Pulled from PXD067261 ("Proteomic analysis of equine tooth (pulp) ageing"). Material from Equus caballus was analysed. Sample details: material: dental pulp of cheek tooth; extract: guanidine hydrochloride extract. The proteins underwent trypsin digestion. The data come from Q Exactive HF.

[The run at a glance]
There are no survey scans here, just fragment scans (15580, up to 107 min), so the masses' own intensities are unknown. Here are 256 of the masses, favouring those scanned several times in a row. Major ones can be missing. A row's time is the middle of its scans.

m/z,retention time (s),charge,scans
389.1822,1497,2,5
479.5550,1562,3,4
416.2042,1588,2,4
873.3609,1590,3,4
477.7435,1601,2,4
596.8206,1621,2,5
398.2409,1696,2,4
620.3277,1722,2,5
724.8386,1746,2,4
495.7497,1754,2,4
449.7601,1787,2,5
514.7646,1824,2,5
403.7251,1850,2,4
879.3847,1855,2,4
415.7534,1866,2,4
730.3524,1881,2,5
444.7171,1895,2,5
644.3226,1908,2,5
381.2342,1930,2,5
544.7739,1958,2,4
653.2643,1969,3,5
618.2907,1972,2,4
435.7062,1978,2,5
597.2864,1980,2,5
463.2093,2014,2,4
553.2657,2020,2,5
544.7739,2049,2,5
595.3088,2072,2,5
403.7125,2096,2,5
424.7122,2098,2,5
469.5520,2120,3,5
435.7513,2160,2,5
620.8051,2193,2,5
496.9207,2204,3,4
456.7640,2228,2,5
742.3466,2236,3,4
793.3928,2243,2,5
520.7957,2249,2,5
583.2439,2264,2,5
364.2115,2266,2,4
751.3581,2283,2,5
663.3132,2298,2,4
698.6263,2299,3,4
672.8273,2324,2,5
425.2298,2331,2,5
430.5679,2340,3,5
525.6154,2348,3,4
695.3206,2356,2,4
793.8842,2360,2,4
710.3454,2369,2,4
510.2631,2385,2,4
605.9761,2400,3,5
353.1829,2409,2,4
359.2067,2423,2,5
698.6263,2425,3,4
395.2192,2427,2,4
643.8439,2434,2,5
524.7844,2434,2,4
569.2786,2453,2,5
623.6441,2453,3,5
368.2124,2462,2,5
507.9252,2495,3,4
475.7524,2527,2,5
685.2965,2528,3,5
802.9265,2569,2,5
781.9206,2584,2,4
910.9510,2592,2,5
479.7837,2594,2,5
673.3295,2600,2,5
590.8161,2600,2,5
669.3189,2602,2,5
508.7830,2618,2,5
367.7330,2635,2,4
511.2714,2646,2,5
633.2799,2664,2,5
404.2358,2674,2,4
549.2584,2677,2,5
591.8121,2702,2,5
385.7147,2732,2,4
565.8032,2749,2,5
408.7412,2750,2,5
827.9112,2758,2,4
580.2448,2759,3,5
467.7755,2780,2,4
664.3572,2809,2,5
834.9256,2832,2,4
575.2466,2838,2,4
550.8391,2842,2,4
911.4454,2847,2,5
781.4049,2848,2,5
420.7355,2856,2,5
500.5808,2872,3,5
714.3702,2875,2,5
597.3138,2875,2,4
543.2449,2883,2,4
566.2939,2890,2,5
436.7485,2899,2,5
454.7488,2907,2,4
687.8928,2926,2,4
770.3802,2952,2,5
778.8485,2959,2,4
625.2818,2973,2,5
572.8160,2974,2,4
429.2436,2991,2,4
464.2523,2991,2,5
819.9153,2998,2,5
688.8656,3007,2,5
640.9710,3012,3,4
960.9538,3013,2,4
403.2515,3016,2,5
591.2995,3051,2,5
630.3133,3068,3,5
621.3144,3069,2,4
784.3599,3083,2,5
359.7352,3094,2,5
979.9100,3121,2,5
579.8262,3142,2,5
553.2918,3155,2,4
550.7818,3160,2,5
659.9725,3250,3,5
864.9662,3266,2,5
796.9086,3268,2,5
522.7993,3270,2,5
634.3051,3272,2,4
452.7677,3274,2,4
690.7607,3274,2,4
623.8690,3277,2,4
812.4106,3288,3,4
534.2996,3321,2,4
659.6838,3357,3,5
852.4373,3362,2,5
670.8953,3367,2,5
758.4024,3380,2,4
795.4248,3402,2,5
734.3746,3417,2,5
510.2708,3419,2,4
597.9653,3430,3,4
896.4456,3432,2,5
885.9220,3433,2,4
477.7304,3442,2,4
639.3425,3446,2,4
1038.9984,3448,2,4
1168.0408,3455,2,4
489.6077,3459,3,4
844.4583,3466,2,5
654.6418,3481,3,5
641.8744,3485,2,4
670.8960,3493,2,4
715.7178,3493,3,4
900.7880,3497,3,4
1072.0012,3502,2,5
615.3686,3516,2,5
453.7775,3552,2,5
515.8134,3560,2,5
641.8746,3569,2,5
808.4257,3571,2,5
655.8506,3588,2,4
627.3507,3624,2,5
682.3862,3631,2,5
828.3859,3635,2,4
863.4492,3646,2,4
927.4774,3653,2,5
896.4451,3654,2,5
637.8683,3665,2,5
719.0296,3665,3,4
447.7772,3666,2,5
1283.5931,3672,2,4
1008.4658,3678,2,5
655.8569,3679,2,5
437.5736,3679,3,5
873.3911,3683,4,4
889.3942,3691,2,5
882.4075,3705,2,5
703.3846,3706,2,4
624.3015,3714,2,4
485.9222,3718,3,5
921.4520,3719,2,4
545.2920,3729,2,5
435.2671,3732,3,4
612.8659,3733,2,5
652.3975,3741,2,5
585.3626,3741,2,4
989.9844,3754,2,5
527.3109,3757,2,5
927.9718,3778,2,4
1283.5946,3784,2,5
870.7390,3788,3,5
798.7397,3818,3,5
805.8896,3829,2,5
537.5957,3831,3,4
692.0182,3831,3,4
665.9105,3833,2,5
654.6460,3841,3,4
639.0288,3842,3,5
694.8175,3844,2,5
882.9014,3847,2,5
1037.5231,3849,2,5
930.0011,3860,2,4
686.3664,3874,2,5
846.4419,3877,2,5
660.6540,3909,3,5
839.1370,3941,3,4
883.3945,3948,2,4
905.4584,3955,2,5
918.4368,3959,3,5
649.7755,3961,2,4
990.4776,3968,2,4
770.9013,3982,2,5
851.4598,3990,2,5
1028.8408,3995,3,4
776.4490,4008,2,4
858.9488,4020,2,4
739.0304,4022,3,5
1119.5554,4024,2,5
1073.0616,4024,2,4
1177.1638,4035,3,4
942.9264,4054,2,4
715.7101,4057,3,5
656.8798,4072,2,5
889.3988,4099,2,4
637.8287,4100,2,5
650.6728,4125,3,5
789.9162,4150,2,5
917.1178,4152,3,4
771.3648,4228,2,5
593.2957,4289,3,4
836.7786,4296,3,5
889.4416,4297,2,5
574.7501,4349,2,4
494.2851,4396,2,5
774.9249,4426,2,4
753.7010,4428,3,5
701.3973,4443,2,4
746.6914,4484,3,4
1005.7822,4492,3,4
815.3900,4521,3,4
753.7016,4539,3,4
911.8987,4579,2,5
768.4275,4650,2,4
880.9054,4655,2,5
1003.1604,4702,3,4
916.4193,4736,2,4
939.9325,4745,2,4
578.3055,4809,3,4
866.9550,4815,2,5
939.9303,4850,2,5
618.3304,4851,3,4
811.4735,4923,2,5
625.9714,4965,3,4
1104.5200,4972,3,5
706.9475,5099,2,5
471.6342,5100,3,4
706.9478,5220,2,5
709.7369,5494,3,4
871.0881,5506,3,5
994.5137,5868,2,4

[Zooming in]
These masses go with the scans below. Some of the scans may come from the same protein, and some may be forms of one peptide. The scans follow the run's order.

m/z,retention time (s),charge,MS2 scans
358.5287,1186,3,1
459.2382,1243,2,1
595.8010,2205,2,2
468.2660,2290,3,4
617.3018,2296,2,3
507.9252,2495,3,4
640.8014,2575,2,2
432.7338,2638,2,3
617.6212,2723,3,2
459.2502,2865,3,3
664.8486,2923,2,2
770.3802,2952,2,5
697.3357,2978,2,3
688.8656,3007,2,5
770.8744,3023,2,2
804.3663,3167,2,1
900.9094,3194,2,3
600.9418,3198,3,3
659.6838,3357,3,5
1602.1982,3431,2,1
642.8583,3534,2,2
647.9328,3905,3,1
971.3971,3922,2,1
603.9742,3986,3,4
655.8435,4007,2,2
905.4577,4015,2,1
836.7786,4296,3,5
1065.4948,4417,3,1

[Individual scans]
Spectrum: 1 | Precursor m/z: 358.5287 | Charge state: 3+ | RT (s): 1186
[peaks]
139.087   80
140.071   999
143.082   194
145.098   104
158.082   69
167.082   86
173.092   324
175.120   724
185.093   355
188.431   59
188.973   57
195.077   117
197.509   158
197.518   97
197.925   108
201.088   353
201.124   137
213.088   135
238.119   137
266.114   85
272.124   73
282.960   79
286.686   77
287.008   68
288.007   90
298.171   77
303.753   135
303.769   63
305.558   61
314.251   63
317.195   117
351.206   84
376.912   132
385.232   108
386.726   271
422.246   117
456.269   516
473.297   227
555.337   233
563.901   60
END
Candidates:
  ETAAEVAARR, confident, 99%
From: Lactotransferrin (LTF, O77811)
Peak identities:
175.120 y1
473.297 y4
286.686 y5 2+
351.206 y6 2+
386.726 y7 2+
422.246 y8 2+
385.232 y3-NH3
456.269 y4-NH3
555.337 y5-NH3
213.088 b2-H2O
272.124 AAE internal

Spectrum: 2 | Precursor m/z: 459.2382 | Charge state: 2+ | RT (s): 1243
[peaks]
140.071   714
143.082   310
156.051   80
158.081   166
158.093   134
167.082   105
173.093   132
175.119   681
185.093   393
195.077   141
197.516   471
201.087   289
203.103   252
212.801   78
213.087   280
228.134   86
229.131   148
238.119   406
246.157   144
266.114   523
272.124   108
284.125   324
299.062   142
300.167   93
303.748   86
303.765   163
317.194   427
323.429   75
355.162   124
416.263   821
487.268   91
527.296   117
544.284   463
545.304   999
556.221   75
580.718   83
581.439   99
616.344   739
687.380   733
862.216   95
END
Candidates:
  ETAAEVAAR, confident, 99%
From: Lactotransferrin (LTF, O77811)
Peak identities:
175.119 y1
246.157 y2
317.194 y3
416.263 y4
545.304 y5
616.344 y6
687.380 y7
158.093 y1-NH3
229.131 y2-NH3
300.167 y3-NH3
527.296 y5-H2O
213.087 b2-H2O
284.125 b3-H2O
355.162 b4-H2O
203.103 a2
143.082 AA internal
173.093 TA internal
201.087 AE internal
272.124 AAE internal

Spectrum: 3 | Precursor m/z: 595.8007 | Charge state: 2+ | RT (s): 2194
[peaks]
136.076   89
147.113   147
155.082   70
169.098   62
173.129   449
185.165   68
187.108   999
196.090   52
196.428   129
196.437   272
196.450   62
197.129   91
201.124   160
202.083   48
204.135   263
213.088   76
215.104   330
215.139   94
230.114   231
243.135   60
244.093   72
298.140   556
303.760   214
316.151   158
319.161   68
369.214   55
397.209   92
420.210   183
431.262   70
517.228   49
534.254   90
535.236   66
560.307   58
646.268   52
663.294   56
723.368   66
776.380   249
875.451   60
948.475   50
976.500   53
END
Candidates:
  DVTVLQN(+0.98)TDGK, fairly confident, 90%
  DVTVLQ(+0.98)NTDGK, doubtful, 10%
Localization is not certain.
From: Lactotransferrin (LTF, O77811)
Peak identities (first sequence):
147.113 y1
204.135 y2
319.161 y3
420.210 y4
535.236 y5
663.294 y6
776.380 y7
875.451 y8
976.500 y9
215.104 b2
316.151 b3
517.228 y5-H2O
646.268 y6-NH3
298.140 b3-H2O
397.209 b4-H2O
187.108 a2
173.129 VT-CO internal
201.124 VT internal
244.093 QN(+0.98) internal

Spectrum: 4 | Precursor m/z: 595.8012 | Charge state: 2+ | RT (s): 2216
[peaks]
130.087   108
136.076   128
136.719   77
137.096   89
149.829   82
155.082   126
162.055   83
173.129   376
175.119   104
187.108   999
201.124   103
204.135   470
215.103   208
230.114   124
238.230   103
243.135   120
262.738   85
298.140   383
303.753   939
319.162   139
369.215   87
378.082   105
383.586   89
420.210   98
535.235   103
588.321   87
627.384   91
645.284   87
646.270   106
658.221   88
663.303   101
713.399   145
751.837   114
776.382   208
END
Same precursor as scan 3 and at about the same time. Recurring here: that scan's b2, y2, y3, y4, y5, y6 and y7.
Candidates:
  DVTVLQN(+0.98)TDGK, confident, 98%
From: Lactotransferrin (LTF, O77811)
Peak identities:
204.135 y2
319.162 y3
420.210 y4
535.235 y5
663.303 y6
776.382 y7
215.103 b2
130.087 y1-NH3
645.284 y6-H2O
646.270 y6-NH3
298.140 b3-H2O
187.108 a2
173.129 VT-CO internal
201.124 VT internal

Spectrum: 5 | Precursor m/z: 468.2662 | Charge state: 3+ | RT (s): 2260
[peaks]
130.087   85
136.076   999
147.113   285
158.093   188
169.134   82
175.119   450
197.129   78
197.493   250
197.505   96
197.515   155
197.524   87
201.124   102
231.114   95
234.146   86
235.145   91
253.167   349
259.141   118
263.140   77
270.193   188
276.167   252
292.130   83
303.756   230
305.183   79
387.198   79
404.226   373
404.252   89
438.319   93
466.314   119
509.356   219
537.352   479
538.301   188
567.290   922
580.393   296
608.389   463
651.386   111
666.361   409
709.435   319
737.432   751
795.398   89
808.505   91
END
Candidates:
  LRPVAAEVYQTR, confident, 99%
From: Lactotransferrin (LTF, O77811)
Peak identities:
175.119 y1
276.167 y2
404.226 y3
567.290 y4
666.361 y5
795.398 y6
270.193 b2
466.314 b4
537.352 b5
608.389 b6
737.432 b7
158.093 y1-NH3
259.141 y2-NH3
387.198 y3-NH3
253.167 b2-NH3
438.319 a4
509.356 a5
580.393 a6
709.435 a7
169.134 PV-CO internal
197.129 PV internal
235.145 VY-CO internal
263.140 VY internal
292.130 YQ internal
136.076 immonium Y

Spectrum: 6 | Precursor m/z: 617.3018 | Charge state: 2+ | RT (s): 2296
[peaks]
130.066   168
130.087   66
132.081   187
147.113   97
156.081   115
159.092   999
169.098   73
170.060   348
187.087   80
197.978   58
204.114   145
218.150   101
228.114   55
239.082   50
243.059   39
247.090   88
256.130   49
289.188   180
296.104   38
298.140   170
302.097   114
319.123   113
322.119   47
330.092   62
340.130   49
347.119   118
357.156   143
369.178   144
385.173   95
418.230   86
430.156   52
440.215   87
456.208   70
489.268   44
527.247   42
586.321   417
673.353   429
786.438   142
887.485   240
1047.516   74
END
Candidates:
  WC(+57.02)TISPAEAAK, confident, 99%
From: Lactotransferrin (LTF, O77811)
Peak identities:
147.113 y1
218.150 y2
289.188 y3
418.230 y4
489.268 y5
586.321 y6
673.353 y7
786.438 y8
887.485 y9
1047.516 y10
347.119 b2
130.087 y1-NH3
430.156 b3-H2O
319.123 a2
169.098 PA internal
256.130 SPA internal
298.140 PAE internal
369.178 PAEA internal
385.173 SPAE internal
440.215 PAEAA internal
159.092 immonium W

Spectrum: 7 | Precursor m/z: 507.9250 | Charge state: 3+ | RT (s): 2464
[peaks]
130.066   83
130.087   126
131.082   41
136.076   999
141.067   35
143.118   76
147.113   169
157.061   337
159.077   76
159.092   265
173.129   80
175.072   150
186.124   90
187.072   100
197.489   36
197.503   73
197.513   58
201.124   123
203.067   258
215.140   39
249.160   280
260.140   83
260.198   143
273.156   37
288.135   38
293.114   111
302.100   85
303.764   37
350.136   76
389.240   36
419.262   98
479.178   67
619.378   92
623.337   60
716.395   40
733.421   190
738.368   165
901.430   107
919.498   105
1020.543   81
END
Candidates:
  SDADLTWNSLSGKK, confident, 99%
From: Lactotransferrin (LTF, O77811)
Peak identities:
147.113 y1
419.262 y4
619.378 y6
733.421 y7
919.498 y8
1020.543 y9
203.067 b2
130.087 y1-NH3
716.395 y7-NH3
175.072 a2
273.156 SGK internal
302.100 DAD internal
159.092 immonium W

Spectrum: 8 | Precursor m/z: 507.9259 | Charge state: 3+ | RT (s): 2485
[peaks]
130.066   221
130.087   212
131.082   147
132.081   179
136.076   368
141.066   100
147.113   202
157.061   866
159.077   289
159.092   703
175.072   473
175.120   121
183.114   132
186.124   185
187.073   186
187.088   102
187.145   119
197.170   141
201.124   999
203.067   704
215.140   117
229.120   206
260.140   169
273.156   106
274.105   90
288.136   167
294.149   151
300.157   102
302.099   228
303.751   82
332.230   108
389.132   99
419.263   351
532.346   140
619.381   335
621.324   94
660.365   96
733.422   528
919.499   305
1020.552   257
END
Same precursor as scan 7 and at about the same time. The peaks in common include scan 7's b2, y1, y4, y6, y7, y8 and y9.
Candidates:
  SDADLTWNSLSGKK, confident, 99%
From: Lactotransferrin (LTF, O77811)
Peak identities:
147.113 y1
332.230 y3
419.263 y4
532.346 y5
619.381 y6
733.422 y7
919.499 y8
1020.552 y9
203.067 b2
274.105 b3
389.132 b4
130.087 y1-NH3
175.072 a2
159.077 DA-CO internal
183.114 SL-H2O internal
186.124 GK internal
187.073 DA internal
187.145 LT-CO internal
201.124 SL internal
215.140 LT internal
229.120 DL internal
260.140 TW-CO internal
273.156 SGK internal
288.136 TW internal
300.157 ADL internal
302.099 DAD internal
159.092 immonium W

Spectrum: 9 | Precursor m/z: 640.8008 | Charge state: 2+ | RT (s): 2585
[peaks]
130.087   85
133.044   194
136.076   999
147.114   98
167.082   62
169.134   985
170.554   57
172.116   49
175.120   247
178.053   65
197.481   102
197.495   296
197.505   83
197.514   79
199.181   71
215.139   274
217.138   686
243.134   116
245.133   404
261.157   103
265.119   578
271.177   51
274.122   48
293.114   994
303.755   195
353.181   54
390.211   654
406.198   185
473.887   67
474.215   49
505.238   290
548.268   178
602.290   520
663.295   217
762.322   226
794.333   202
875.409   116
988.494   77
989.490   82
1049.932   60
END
Candidates:
  YELLC(+57.02)PDNTR, confident, 99%
From: Lactotransferrin (LTF, O77811)
Peak identities:
175.120 y1
390.211 y3
505.238 y4
602.290 y5
762.322 y6
875.409 y7
988.494 y8
293.114 b2
406.198 b3
265.119 a2
215.139 EL-CO internal
243.134 EL internal
274.122 LC(+57.02) internal
133.044 immonium C(cam)
136.076 immonium Y
989.490 y8 M+1

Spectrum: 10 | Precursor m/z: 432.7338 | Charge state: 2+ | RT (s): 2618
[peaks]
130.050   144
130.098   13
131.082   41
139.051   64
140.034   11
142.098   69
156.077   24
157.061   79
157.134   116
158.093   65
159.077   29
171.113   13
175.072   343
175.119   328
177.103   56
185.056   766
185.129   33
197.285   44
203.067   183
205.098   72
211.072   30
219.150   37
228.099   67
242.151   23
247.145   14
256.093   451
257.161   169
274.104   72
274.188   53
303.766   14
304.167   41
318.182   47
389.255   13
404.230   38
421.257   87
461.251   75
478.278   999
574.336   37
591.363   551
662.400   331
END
Candidates:
  DSALGFVR, confident, 99%
From: Lactotransferrin (LTF, O77811)
Peak identities:
175.119 y1
274.188 y2
421.257 y3
478.278 y4
591.363 y5
662.400 y6
203.067 b2
274.104 b3
158.093 y1-NH3
257.161 y2-NH3
404.230 y3-NH3
461.251 y4-NH3
574.336 y5-NH3
185.056 b2-H2O
256.093 b3-H2O
175.072 a2
131.082 SA-CO internal
157.134 AL-CO internal
159.077 SA internal
171.113 LG internal
177.103 GF-CO internal
185.129 AL internal
205.098 GF internal
219.150 FV-CO internal
242.151 ALG internal
247.145 FV internal
304.167 GFV internal
318.182 LGF internal

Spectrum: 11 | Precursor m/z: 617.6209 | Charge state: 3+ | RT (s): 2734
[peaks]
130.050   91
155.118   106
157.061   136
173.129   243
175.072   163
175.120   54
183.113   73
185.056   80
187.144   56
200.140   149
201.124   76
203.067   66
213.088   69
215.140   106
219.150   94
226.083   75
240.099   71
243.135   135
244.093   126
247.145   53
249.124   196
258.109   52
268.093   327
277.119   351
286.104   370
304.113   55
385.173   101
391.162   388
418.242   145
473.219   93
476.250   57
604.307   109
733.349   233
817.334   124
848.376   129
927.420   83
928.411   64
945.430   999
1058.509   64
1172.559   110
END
Candidates:
  DSTVFENLPDEADRDK, confident, 99%
From: Lactotransferrin (LTF, O77811)
Peak identities:
418.242 y3
604.307 y5
733.349 y6
848.376 y7
945.430 y8
473.219 y8 2+
1058.509 y9
1172.559 y10
203.067 b2
304.113 b3
927.420 y8-H2O
928.411 y8-NH3
185.056 b2-H2O
286.104 b3-H2O
385.173 b4-H2O
175.072 a2
173.129 TV-CO internal
183.113 TV-H2O internal
201.124 TV internal
213.088 PD internal
219.150 VF-CO internal
226.083 EN-H2O internal
244.093 EN internal
247.145 VF internal
249.124 FE-CO internal
277.119 FE internal
391.162 FEN internal

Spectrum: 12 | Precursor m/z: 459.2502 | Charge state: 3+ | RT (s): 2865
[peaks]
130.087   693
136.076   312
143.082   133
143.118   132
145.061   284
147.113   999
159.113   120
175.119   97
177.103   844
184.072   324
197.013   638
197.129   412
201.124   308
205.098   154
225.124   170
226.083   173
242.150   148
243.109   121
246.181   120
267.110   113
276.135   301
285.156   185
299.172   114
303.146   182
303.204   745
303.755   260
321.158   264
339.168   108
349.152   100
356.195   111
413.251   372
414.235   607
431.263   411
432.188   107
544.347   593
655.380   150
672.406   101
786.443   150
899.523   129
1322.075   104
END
Candidates:
  GSGFQLNQLQGVK, confident, 99%
From: Lactotransferrin (LTF, O77811)
Peak identities:
147.113 y1
246.181 y2
303.204 y3
431.263 y4
544.347 y5
672.406 y6
786.443 y7
145.061 b2
349.152 b4
130.087 y1-NH3
413.251 y4-H2O
414.235 y4-NH3
655.380 y6-NH3
184.072 b3-H2O
321.158 a4
177.103 GF-CO internal
205.098 GF internal
242.150 QL internal
243.109 NQ internal
276.135 FQ internal
285.156 QGV internal
299.172 LQG internal
356.195 QLN internal

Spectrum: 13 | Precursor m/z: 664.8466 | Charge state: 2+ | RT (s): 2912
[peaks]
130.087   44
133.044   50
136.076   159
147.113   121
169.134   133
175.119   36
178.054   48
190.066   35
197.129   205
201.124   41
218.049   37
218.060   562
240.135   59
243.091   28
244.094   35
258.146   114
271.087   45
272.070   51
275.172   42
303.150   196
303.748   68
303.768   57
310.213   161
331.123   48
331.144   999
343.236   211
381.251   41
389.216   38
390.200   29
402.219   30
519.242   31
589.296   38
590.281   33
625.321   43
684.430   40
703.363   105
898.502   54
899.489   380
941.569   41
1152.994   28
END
Candidates:
  C(+57.02)GLVPVLAEN(+0.98)QK, fairly confident, 95%
From: Lactotransferrin (LTF, O77811)
Peak identities:
147.113 y1
275.172 y2
390.200 y3
519.242 y4
590.281 y5
703.363 y6
899.489 y8
218.060 b2
331.144 b3
130.087 y1-NH3
258.146 y2-NH3
133.044 a1
190.066 a2
303.150 a3
169.134 VP-CO internal
197.129 VP internal
244.094 N(+0.98)Q internal
310.213 LVP internal
381.251 PVLA internal
625.321 PVLAEN(+0.98) internal

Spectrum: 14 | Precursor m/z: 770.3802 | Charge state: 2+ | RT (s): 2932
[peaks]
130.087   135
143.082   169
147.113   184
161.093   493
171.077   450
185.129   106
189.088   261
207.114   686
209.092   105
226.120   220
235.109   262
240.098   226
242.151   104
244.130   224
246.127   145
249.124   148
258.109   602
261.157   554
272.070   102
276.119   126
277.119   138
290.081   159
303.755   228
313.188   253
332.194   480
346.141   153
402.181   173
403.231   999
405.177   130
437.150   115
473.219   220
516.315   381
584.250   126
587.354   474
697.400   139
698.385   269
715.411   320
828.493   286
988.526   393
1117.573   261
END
Candidates:
  TSSFEC(+57.02)IQAIAANK, confident, 99%
From: Lactotransferrin (LTF, O77811)
Peak identities:
147.113 y1
261.157 y2
332.194 y3
403.231 y4
516.315 y5
587.354 y6
715.411 y7
828.493 y8
988.526 y9
1117.573 y10
189.088 b2
276.119 b3
130.087 y1-NH3
244.130 y2-NH3
698.385 y7-NH3
171.077 b2-H2O
258.109 b3-H2O
405.177 b4-H2O
161.093 a2
143.082 AA internal
185.129 AI internal
207.114 SF-CO internal
235.109 SF internal
242.151 IQ internal
249.124 FE-CO internal
272.070 EC(+57.02)-H2O internal
277.119 FE internal
290.081 EC(+57.02) internal
313.188 IQA internal
402.181 C(+57.02)IQ internal
437.150 FEC(+57.02) internal
473.219 C(+57.02)IQA internal

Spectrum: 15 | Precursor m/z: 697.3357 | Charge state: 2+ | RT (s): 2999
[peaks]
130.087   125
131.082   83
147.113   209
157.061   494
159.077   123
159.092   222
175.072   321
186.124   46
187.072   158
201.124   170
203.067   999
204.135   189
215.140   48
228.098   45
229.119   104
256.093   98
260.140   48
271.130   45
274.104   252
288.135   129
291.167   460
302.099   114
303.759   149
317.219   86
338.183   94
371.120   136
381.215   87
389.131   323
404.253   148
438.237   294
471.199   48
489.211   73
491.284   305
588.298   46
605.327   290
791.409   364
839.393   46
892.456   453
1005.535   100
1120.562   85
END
Relative to scan 7, the neutral mass is about 128.10 Da lighter. The peaks in common include that scan's b2 and y1. Shifted by that mass: that scan's y4 to 291.167 (y3 here), y6 to 491.284 (y5 here), y7 to 605.327 (y6 here), y8 to 791.409 (y7 here), y9 to 892.456 (y8 here).
Candidates:
  SDADLTWNSLSGK, confident, 99%
From: Lactotransferrin (LTF, O77811)
Peak identities:
147.113 y1
204.135 y2
291.167 y3
404.253 y4
491.284 y5
605.327 y6
791.409 y7
892.456 y8
1005.535 y9
1120.562 y10
203.067 b2
274.104 b3
389.131 b4
130.087 y1-NH3
186.124 y2-H2O
588.298 y6-NH3
256.093 b3-H2O
371.120 b4-H2O
175.072 a2
159.077 DA-CO internal
187.072 DA internal
201.124 SL internal
215.140 LT internal
229.119 DL internal
260.140 TW-CO internal
288.135 TW internal
302.099 DAD internal
489.211 TWNS internal
159.092 immonium W

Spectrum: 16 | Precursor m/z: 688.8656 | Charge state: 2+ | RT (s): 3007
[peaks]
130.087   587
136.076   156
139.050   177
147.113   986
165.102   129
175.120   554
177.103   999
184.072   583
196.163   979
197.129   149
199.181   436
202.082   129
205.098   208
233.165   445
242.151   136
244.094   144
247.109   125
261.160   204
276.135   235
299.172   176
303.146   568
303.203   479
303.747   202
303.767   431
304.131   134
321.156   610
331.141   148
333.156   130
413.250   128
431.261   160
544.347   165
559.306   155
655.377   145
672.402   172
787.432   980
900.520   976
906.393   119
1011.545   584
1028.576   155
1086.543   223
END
Compared with scan 12, this peptide measures about 0.99 Da heavier. Recurring here: scan 12's y1, y3, y4, y5 and y6. Moved by the same mass: that scan's y7 to 787.432.
Candidates:
  GSGFQLN(+0.98)QLQGVK, confident, 98%
From: Lactotransferrin (LTF, O77811)
Peak identities:
147.113 y1
303.203 y3
431.261 y4
544.347 y5
672.402 y6
787.432 y7
900.520 y8
1028.576 y9
202.082 b3
130.087 y1-NH3
413.250 y4-H2O
655.377 y6-NH3
1011.545 y9-NH3
184.072 b3-H2O
331.141 b4-H2O
177.103 GF-CO internal
205.098 GF internal
242.151 QL internal
244.094 N(+0.98)Q internal
276.135 FQ internal
299.172 LQG internal
333.156 GFQ internal

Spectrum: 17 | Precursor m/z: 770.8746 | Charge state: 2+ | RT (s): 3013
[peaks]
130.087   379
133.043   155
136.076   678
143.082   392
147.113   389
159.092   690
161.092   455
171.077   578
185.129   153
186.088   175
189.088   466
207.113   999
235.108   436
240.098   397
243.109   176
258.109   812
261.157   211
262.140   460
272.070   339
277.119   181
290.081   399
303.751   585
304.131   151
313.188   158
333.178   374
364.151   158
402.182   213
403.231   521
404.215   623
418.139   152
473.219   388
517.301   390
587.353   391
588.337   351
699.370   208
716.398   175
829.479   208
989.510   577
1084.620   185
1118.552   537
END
Relative to scan 14, this peptide measures about 0.99 Da heavier. Shared peaks include scan 14's b2 and y1. Shifted by that mass: scan 14's y2 to 262.140, y3 to 333.178, y4 to 404.215, y5 to 517.301, y6 to 588.337.
Candidates:
  TSSFEC(+57.02)IQAIAAN(+0.98)K, confident, 98%
From: Lactotransferrin (LTF, O77811)
Peak identities:
147.113 y1
262.140 y2
333.178 y3
404.215 y4
517.301 y5
588.337 y6
716.398 y7
829.479 y8
989.510 y9
1118.552 y10
189.088 b2
130.087 y1-NH3
699.370 y7-NH3
171.077 b2-H2O
258.109 b3-H2O
161.092 a2
143.082 AA internal
185.129 AI internal
207.113 SF-CO internal
235.108 SF internal
272.070 EC(+57.02)-H2O internal
277.119 FE internal
290.081 EC(+57.02) internal
313.188 IQA internal
364.151 SFE internal
402.182 C(+57.02)IQ internal
473.219 C(+57.02)IQA internal
133.043 immonium C(cam)

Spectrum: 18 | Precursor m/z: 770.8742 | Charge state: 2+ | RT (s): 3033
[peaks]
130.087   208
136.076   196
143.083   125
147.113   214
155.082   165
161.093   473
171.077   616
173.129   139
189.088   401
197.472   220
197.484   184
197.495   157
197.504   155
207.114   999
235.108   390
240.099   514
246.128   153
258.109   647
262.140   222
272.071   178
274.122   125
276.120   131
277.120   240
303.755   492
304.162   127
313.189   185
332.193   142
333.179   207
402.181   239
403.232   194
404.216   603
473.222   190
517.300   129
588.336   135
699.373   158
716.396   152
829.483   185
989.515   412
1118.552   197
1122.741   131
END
The same precursor as scan 17 and at about the same time. Shared peaks include scan 17's y3, y4, y5, y6, y7, y8, y9 and y10.
Candidates:
  TSSFEC(+57.02)IQAIAAN(+0.98)K, confident, 99%
From: Lactotransferrin (LTF, O77811)
Peak identities:
147.113 y1
262.140 y2
333.179 y3
404.216 y4
517.300 y5
588.336 y6
716.396 y7
829.483 y8
989.515 y9
1118.552 y10
189.088 b2
276.120 b3
130.087 y1-NH3
699.373 y7-NH3
171.077 b2-H2O
258.109 b3-H2O
161.093 a2
143.083 AA internal
207.114 SF-CO internal
235.108 SF internal
246.128 C(+57.02)I-CO internal
274.122 C(+57.02)I internal
277.120 FE internal
313.189 IQA internal
402.181 C(+57.02)IQ internal
473.222 C(+57.02)IQA internal

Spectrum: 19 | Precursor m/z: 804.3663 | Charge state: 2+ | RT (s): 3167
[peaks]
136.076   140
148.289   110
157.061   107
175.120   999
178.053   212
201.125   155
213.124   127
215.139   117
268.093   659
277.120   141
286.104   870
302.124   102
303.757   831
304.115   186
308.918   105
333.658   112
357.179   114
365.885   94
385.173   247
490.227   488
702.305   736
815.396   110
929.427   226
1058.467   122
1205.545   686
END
Relative to scan 11, this peptide measures about 243.12 Da lighter. Shared peaks include that scan's b3. Shifted by that mass: that scan's y3 to 175.120 (y1 here), y6 to 490.227 (y4 here), y8 to 702.305 (y6 here), y9 to 815.396 (y7 here), y10 to 929.427 (y8 here).
Candidates:
  DSTVFENLPDEADR, confident, 99%
From: Lactotransferrin (LTF, O77811)
Peak identities:
175.120 y1
490.227 y4
702.305 y6
815.396 y7
929.427 y8
1058.467 y9
1205.545 y10
304.115 b3
286.104 b3-H2O
385.173 b4-H2O
201.125 TV internal
277.120 FE internal
357.179 ENL internal

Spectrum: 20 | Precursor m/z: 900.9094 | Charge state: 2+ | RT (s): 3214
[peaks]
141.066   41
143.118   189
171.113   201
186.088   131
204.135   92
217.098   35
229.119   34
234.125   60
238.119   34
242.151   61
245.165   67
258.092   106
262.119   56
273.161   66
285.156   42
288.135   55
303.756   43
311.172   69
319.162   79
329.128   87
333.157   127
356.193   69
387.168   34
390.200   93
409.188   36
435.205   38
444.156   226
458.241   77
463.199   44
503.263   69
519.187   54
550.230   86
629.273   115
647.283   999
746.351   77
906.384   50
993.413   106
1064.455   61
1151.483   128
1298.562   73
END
Candidates:
  AVANFFSASC(+57.02)VPC(+57.02)ADGK, confident, 99%
From: Lactotransferrin (LTF, O77811)
Peak identities:
204.135 y2
319.162 y3
390.200 y4
550.230 y5
647.283 y6
746.351 y7
906.384 y8
993.413 y9
1064.455 y10
1151.483 y11
1298.562 y12
171.113 b2
242.151 b3
356.193 b4
503.263 b5
629.273 y6-H2O
143.118 a2
186.088 AN internal
234.125 NF-CO internal
258.092 PC(+57.02) internal
262.119 NF internal
285.156 VAN internal
329.128 PC(+57.02)A internal
333.157 ANF internal
409.188 NFF internal
444.156 PC(+57.02)AD internal

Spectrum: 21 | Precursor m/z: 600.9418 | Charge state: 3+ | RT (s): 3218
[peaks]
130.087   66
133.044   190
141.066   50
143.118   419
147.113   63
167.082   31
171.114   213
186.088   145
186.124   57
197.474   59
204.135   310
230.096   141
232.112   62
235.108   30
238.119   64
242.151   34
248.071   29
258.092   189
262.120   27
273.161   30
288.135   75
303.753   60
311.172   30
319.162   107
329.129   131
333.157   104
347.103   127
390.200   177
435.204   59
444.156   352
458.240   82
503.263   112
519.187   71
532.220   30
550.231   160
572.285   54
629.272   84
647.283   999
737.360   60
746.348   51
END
The same neutral mass as scan 20, in a different charge state and at about the same time. Shared peaks include scan 20's b3, b5, y2, y3, y4, y5, y6 and y7.
Candidates:
  AVANFFSASC(+57.02)VPC(+57.02)ADGK, confident, 99%
From: Lactotransferrin (LTF, O77811)
Peak identities:
147.113 y1
204.135 y2
319.162 y3
390.200 y4
550.231 y5
647.283 y6
746.348 y7
171.114 b2
242.151 b3
503.263 b5
737.360 b7
130.087 y1-NH3
186.124 y2-H2O
532.220 y5-H2O
629.272 y6-H2O
143.118 a2
186.088 AN internal
230.096 PC(+57.02)-CO internal
235.108 FS internal
248.071 SC(+57.02) internal
258.092 PC(+57.02) internal
262.120 NF internal
329.129 PC(+57.02)A internal
333.157 ANF internal
347.103 C(+57.02)AD internal
444.156 PC(+57.02)AD internal
133.044 immonium C(cam)

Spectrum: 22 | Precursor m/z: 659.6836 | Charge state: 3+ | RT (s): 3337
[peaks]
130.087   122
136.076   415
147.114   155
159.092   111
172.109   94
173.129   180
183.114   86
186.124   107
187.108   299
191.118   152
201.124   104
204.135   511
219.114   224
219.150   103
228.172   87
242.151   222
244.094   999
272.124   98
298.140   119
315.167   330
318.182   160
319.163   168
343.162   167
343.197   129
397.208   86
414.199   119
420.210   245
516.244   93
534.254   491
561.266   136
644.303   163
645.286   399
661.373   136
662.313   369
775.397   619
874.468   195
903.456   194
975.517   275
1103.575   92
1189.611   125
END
Against scan 4, the neutral mass is about 786.44 Da heavier. Shared peaks include scan 4's y2, y3 and y4.
Candidates:
  AGDVAFVKDVTVLQNTDGK, confident, 99%
From: Lactotransferrin (LTF, O77811)
Peak identities:
147.114 y1
204.135 y2
319.163 y3
420.210 y4
534.254 y5
662.313 y6
775.397 y7
874.468 y8
975.517 y9
1189.611 y11
244.094 b3
343.162 b4
414.199 b5
561.266 b6
903.456 b9
1103.575 b11
130.087 y1-NH3
186.124 y2-H2O
187.108 y2-NH3
516.244 y5-H2O
644.303 y6-H2O
645.286 y6-NH3
315.167 a4
173.129 VT-CO internal
183.114 VT-H2O internal
191.118 AF-CO internal
201.124 VT internal
219.114 AF internal
228.172 VK internal
242.151 LQ internal
272.124 GDV internal
318.182 VAF internal
343.197 VKD internal

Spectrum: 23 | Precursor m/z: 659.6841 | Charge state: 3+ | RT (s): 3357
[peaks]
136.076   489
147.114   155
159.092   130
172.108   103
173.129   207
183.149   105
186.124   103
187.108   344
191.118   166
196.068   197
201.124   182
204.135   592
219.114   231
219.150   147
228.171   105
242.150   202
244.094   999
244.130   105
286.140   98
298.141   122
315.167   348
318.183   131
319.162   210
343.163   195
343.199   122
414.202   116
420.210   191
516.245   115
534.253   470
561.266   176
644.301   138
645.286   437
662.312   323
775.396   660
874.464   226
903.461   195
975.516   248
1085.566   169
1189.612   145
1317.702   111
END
The same precursor as scan 22 and at about the same time. Shared peaks include that scan's y3, y4, y5, y6, y7, y8, y9 and y11.
Candidates:
  AGDVAFVKDVTVLQNTDGK, confident, 99%
From: Lactotransferrin (LTF, O77811)
Peak identities:
147.114 y1
204.135 y2
319.162 y3
420.210 y4
534.253 y5
662.312 y6
775.396 y7
874.464 y8
975.516 y9
1189.612 y11
1317.702 y12
244.094 b3
343.163 b4
414.202 b5
561.266 b6
903.461 b9
186.124 y2-H2O
187.108 y2-NH3
516.245 y5-H2O
644.301 y6-H2O
645.286 y6-NH3
1085.566 b11-H2O
315.167 a4
173.129 VT-CO internal
191.118 AF-CO internal
201.124 VT internal
219.114 AF internal
228.171 VK internal
242.150 LQ internal
244.130 KD internal
286.140 DVA internal
318.183 VAF internal
343.199 VKD internal

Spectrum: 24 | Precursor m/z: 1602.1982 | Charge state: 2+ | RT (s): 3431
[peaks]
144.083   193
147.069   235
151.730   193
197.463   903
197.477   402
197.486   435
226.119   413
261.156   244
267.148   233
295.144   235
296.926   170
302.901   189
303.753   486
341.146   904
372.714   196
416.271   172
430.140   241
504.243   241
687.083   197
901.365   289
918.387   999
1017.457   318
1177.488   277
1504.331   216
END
Candidates:
  FFSQSC(+57.02)APGADPQSSLC(+57.02)ALC(+57.02)VGNNENENK with an M+2 precursor, tentative, 60%
From: Lactotransferrin (LTF, O77811), if the peptide is right
Peak identities:
261.156 y2
504.243 y4
918.387 y8
1017.457 y9
1177.488 y10
295.144 b2
901.365 y8-NH3
267.148 a2
226.119 APG internal
341.146 DPQ internal

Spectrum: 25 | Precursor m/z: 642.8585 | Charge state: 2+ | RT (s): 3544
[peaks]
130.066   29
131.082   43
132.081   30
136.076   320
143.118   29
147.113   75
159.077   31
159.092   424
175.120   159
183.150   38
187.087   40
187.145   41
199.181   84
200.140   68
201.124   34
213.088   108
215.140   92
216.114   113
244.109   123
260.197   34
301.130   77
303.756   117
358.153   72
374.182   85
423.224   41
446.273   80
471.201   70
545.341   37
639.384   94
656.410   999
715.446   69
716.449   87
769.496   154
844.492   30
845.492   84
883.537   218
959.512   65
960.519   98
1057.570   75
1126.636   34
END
Candidates:
  SAGWNIPIGTLR, confident, 99%
From: Lactotransferrin (LTF, O77811)
Peak identities:
175.120 y1
446.273 y4
656.410 y6
769.496 y7
883.537 y8
1126.636 y10
159.077 b2
639.384 y6-NH3
131.082 a2
187.145 TL-CO internal
215.140 TL internal
216.114 GW-CO internal
244.109 GW internal
301.130 WN internal
358.153 GWN internal
159.092 immonium W

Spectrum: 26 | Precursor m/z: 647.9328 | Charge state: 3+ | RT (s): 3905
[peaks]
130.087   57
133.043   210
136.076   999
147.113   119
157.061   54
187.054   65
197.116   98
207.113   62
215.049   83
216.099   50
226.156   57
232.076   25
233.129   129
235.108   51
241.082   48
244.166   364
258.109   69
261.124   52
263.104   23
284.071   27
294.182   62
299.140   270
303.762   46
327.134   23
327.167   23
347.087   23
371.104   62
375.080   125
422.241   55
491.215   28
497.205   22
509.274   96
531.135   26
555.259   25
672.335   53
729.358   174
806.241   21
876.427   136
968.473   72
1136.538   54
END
Candidates:
  C(+39.99)AC(+57.02)SSQEPYFGYSGAFK, leaning, 75%
From: Lactotransferrin (LTF, O77811), if the peptide is right
Peak identities:
147.113 y1
294.182 y2
422.241 y4
509.274 y5
672.335 y6
729.358 y7
876.427 y8
1136.538 y10
215.049 b2
375.080 b3
806.241 b7
130.087 y1-NH3
531.135 b5-H2O
187.054 a2
347.087 a3
216.099 SQ internal
232.076 AC(+57.02) internal
233.129 PY-CO internal
258.109 QE internal
261.124 PY internal
133.043 immonium C(cam)
136.076 immonium Y

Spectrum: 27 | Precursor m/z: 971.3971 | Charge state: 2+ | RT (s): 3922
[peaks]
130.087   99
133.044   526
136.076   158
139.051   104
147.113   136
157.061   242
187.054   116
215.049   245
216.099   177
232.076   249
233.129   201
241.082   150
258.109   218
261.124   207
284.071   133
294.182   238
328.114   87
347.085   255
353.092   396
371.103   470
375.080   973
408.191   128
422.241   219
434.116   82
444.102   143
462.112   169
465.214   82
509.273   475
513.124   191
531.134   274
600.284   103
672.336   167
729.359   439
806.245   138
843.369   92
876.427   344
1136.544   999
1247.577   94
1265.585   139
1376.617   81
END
Candidates: no confident match

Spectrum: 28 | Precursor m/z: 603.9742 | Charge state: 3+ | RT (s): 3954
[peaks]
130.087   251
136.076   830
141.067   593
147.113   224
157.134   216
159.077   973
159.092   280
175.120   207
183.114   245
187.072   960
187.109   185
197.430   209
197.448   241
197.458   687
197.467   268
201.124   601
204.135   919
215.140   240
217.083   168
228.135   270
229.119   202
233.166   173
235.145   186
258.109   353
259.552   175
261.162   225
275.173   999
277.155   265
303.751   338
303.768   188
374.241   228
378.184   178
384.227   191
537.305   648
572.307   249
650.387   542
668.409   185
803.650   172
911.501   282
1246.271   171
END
Candidates:
  GEADALNLDGGFIYVAGK, confident, 99%
From: Lactotransferrin (LTF, O77811)
Peak identities:
147.113 y1
204.135 y2
275.173 y3
374.241 y4
537.305 y5
650.387 y6
911.501 y9
187.072 b2
258.109 b3
130.087 y1-NH3
187.109 y2-NH3
159.077 a2
201.124 LD-CO internal
228.135 LN internal
229.119 LD internal
233.166 FI-CO internal
261.162 FI internal
277.155 IY internal
136.076 immonium Y

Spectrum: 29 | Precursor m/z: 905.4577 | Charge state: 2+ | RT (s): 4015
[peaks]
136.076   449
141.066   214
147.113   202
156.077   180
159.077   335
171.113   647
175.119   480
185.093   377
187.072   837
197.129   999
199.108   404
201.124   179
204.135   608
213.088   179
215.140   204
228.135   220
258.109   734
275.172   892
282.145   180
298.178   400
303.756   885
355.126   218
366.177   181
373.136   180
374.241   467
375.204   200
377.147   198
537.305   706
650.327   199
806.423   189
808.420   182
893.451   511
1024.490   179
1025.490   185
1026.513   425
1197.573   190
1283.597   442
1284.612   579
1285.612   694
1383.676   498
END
The same neutral mass as scan 28, in a different charge state. Recurring here: that scan's b2, b3, y1, y2, y3, y4 and y5.
Candidates:
  GEADALNLDGGFIYVAGK, confident, 99%
From: Lactotransferrin (LTF, O77811)
Peak identities:
147.113 y1
204.135 y2
275.172 y3
374.241 y4
537.305 y5
187.072 b2
258.109 b3
373.136 b4
355.126 b4-H2O
159.077 a2
228.135 VAG internal
375.204 GGFI internal
377.147 DGGF internal
136.076 immonium Y

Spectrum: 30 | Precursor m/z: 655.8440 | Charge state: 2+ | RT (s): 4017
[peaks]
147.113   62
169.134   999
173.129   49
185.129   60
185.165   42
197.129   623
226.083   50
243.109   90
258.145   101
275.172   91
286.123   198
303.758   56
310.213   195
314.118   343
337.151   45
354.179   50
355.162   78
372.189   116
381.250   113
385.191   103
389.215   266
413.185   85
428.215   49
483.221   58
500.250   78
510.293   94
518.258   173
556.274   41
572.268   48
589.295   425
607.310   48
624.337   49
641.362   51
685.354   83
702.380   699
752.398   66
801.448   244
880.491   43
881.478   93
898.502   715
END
Candidates:
  C(+39.99)GLVPVLAENQK, leaning, 70%
From: Lactotransferrin (LTF, O77811), if the peptide is right
Peak identities:
147.113 y1
275.172 y2
389.215 y3
518.258 y4
589.295 y5
702.380 y6
801.448 y7
898.502 y8
314.118 b3
413.185 b4
258.145 y2-NH3
372.189 y3-NH3
500.250 y4-H2O
572.268 y5-NH3
685.354 y6-NH3
880.491 y8-H2O
881.478 y8-NH3
286.123 a3
385.191 a4
169.134 VP-CO internal
185.129 LA internal
197.129 VP internal
243.109 NQ internal
310.213 LVP internal
381.250 PVLA internal
428.215 LAEN internal
510.293 PVLAE internal
624.337 PVLAEN internal

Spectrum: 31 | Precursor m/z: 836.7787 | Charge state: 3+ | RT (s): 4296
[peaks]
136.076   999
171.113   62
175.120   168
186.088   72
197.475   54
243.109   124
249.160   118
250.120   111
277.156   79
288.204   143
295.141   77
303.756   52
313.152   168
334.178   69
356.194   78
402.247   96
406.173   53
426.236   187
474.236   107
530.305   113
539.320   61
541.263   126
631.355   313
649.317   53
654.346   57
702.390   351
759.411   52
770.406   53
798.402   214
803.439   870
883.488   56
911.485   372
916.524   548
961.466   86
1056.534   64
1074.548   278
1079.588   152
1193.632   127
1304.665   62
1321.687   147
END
Candidates:
  IPSQIDSGLYLGANYLTATQNLR, confident, 99%
From: Lactotransferrin (LTF, O77811)
Peak identities:
175.120 y1
288.204 y2
402.247 y3
530.305 y4
631.355 y5
702.390 y6
803.439 y7
916.524 y8
1079.588 y9
1193.632 y10
1321.687 y12
426.236 b4
539.320 b5
654.346 b6
798.402 b8
911.485 b9
1074.548 b10
1304.665 y12-NH3
1056.534 b10-H2O
770.406 a8
883.488 a9
171.113 GL internal
186.088 AN internal
243.109 QN internal
249.160 LY-CO internal
277.156 LY internal
295.141 PSQ-H2O internal
313.152 PSQ internal
334.178 GLY internal
356.194 QNL internal
406.173 GANY internal
541.263 PSQID internal
136.076 immonium Y

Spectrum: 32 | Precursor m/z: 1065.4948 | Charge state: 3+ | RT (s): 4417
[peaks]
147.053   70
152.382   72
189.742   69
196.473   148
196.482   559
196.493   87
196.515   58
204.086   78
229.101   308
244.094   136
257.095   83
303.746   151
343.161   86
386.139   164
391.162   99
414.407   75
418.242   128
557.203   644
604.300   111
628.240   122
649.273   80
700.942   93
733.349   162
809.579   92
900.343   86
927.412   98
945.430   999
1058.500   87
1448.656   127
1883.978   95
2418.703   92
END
Candidates:
  C(+39.99)LENGAGDVAFVKDSTVFENLPDEADRDK, tentative, 40%
From: Lactotransferrin (LTF, O77811), if the peptide is right
Peak identities:
418.242 y3
604.300 y5
733.349 y6
945.430 y8
1058.500 y9
1448.656 y12
257.095 b2
386.139 b3
557.203 b5
628.240 b6
927.412 y8-H2O
229.101 a2
244.094 EN internal
343.161 AGDV internal
391.162 FEN internal

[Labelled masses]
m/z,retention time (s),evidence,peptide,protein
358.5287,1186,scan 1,ETAAEVAARR,LTF
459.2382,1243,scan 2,ETAAEVAAR,LTF
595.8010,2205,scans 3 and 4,DVTVLQN(+0.98)TDGK,LTF
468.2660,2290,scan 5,LRPVAAEVYQTR,LTF
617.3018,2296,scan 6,WC(+57.02)TISPAEAAK,LTF
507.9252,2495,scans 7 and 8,SDADLTWNSLSGKK,LTF
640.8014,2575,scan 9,YELLC(+57.02)PDNTR,LTF
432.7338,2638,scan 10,DSALGFVR,LTF
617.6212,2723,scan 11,DSTVFENLPDEADRDK,LTF
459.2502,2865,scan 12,GSGFQLNQLQGVK,LTF
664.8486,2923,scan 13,C(+57.02)GLVPVLAEN(+0.98)QK,LTF
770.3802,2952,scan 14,TSSFEC(+57.02)IQAIAANK,LTF
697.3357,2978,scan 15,SDADLTWNSLSGK,LTF
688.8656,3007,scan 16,GSGFQLN(+0.98)QLQGVK,LTF
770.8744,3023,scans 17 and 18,TSSFEC(+57.02)IQAIAAN(+0.98)K,LTF
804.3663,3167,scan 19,DSTVFENLPDEADR,LTF
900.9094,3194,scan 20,AVANFFSASC(+57.02)VPC(+57.02)ADGK,LTF
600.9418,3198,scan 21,AVANFFSASC(+57.02)VPC(+57.02)ADGK,LTF
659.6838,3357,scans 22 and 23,AGDVAFVKDVTVLQNTDGK,LTF
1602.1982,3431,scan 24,FFSQSC(+57.02)APGADPQSSLC(+57.02)ALC(+57.02)VGNNENENK with an M+2 precursor (uncertain),"LTF, if the peptide is right"
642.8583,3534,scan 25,SAGWNIPIGTLR,LTF
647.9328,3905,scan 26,C(+39.99)AC(+57.02)SSQEPYFGYSGAFK (uncertain),"LTF, if the peptide is right"
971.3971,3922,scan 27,not assigned,-
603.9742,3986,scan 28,GEADALNLDGGFIYVAGK,LTF
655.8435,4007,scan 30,C(+39.99)GLVPVLAENQK (uncertain),"LTF, if the peptide is right"
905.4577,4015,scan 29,GEADALNLDGGFIYVAGK,LTF
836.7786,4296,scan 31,IPSQIDSGLYLGANYLTATQNLR,LTF
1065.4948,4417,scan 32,C(+39.99)LENGAGDVAFVKDSTVFENLPDEADRDK (only a guess),"LTF, if the peptide is right"

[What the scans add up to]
- Scans 1, 2, 3, 4, 5, 6, 7, 8, 9, 10, 11, 12, 13, 14, 15, 16, 17, 18, 19, 20, 21, 22, 23, 25, 28, 29 and 31: 19 peptides of Lactotransferrin (LTF, O77811). These scans cover residues 14-24, 46-59, 80-91, 107-119, 128-139, 154-170, 217-242, 308-348, 393-422, 448-461 and 543-561 of its 695 residues. Scans 24, 26, 30 and 32 may belong here too.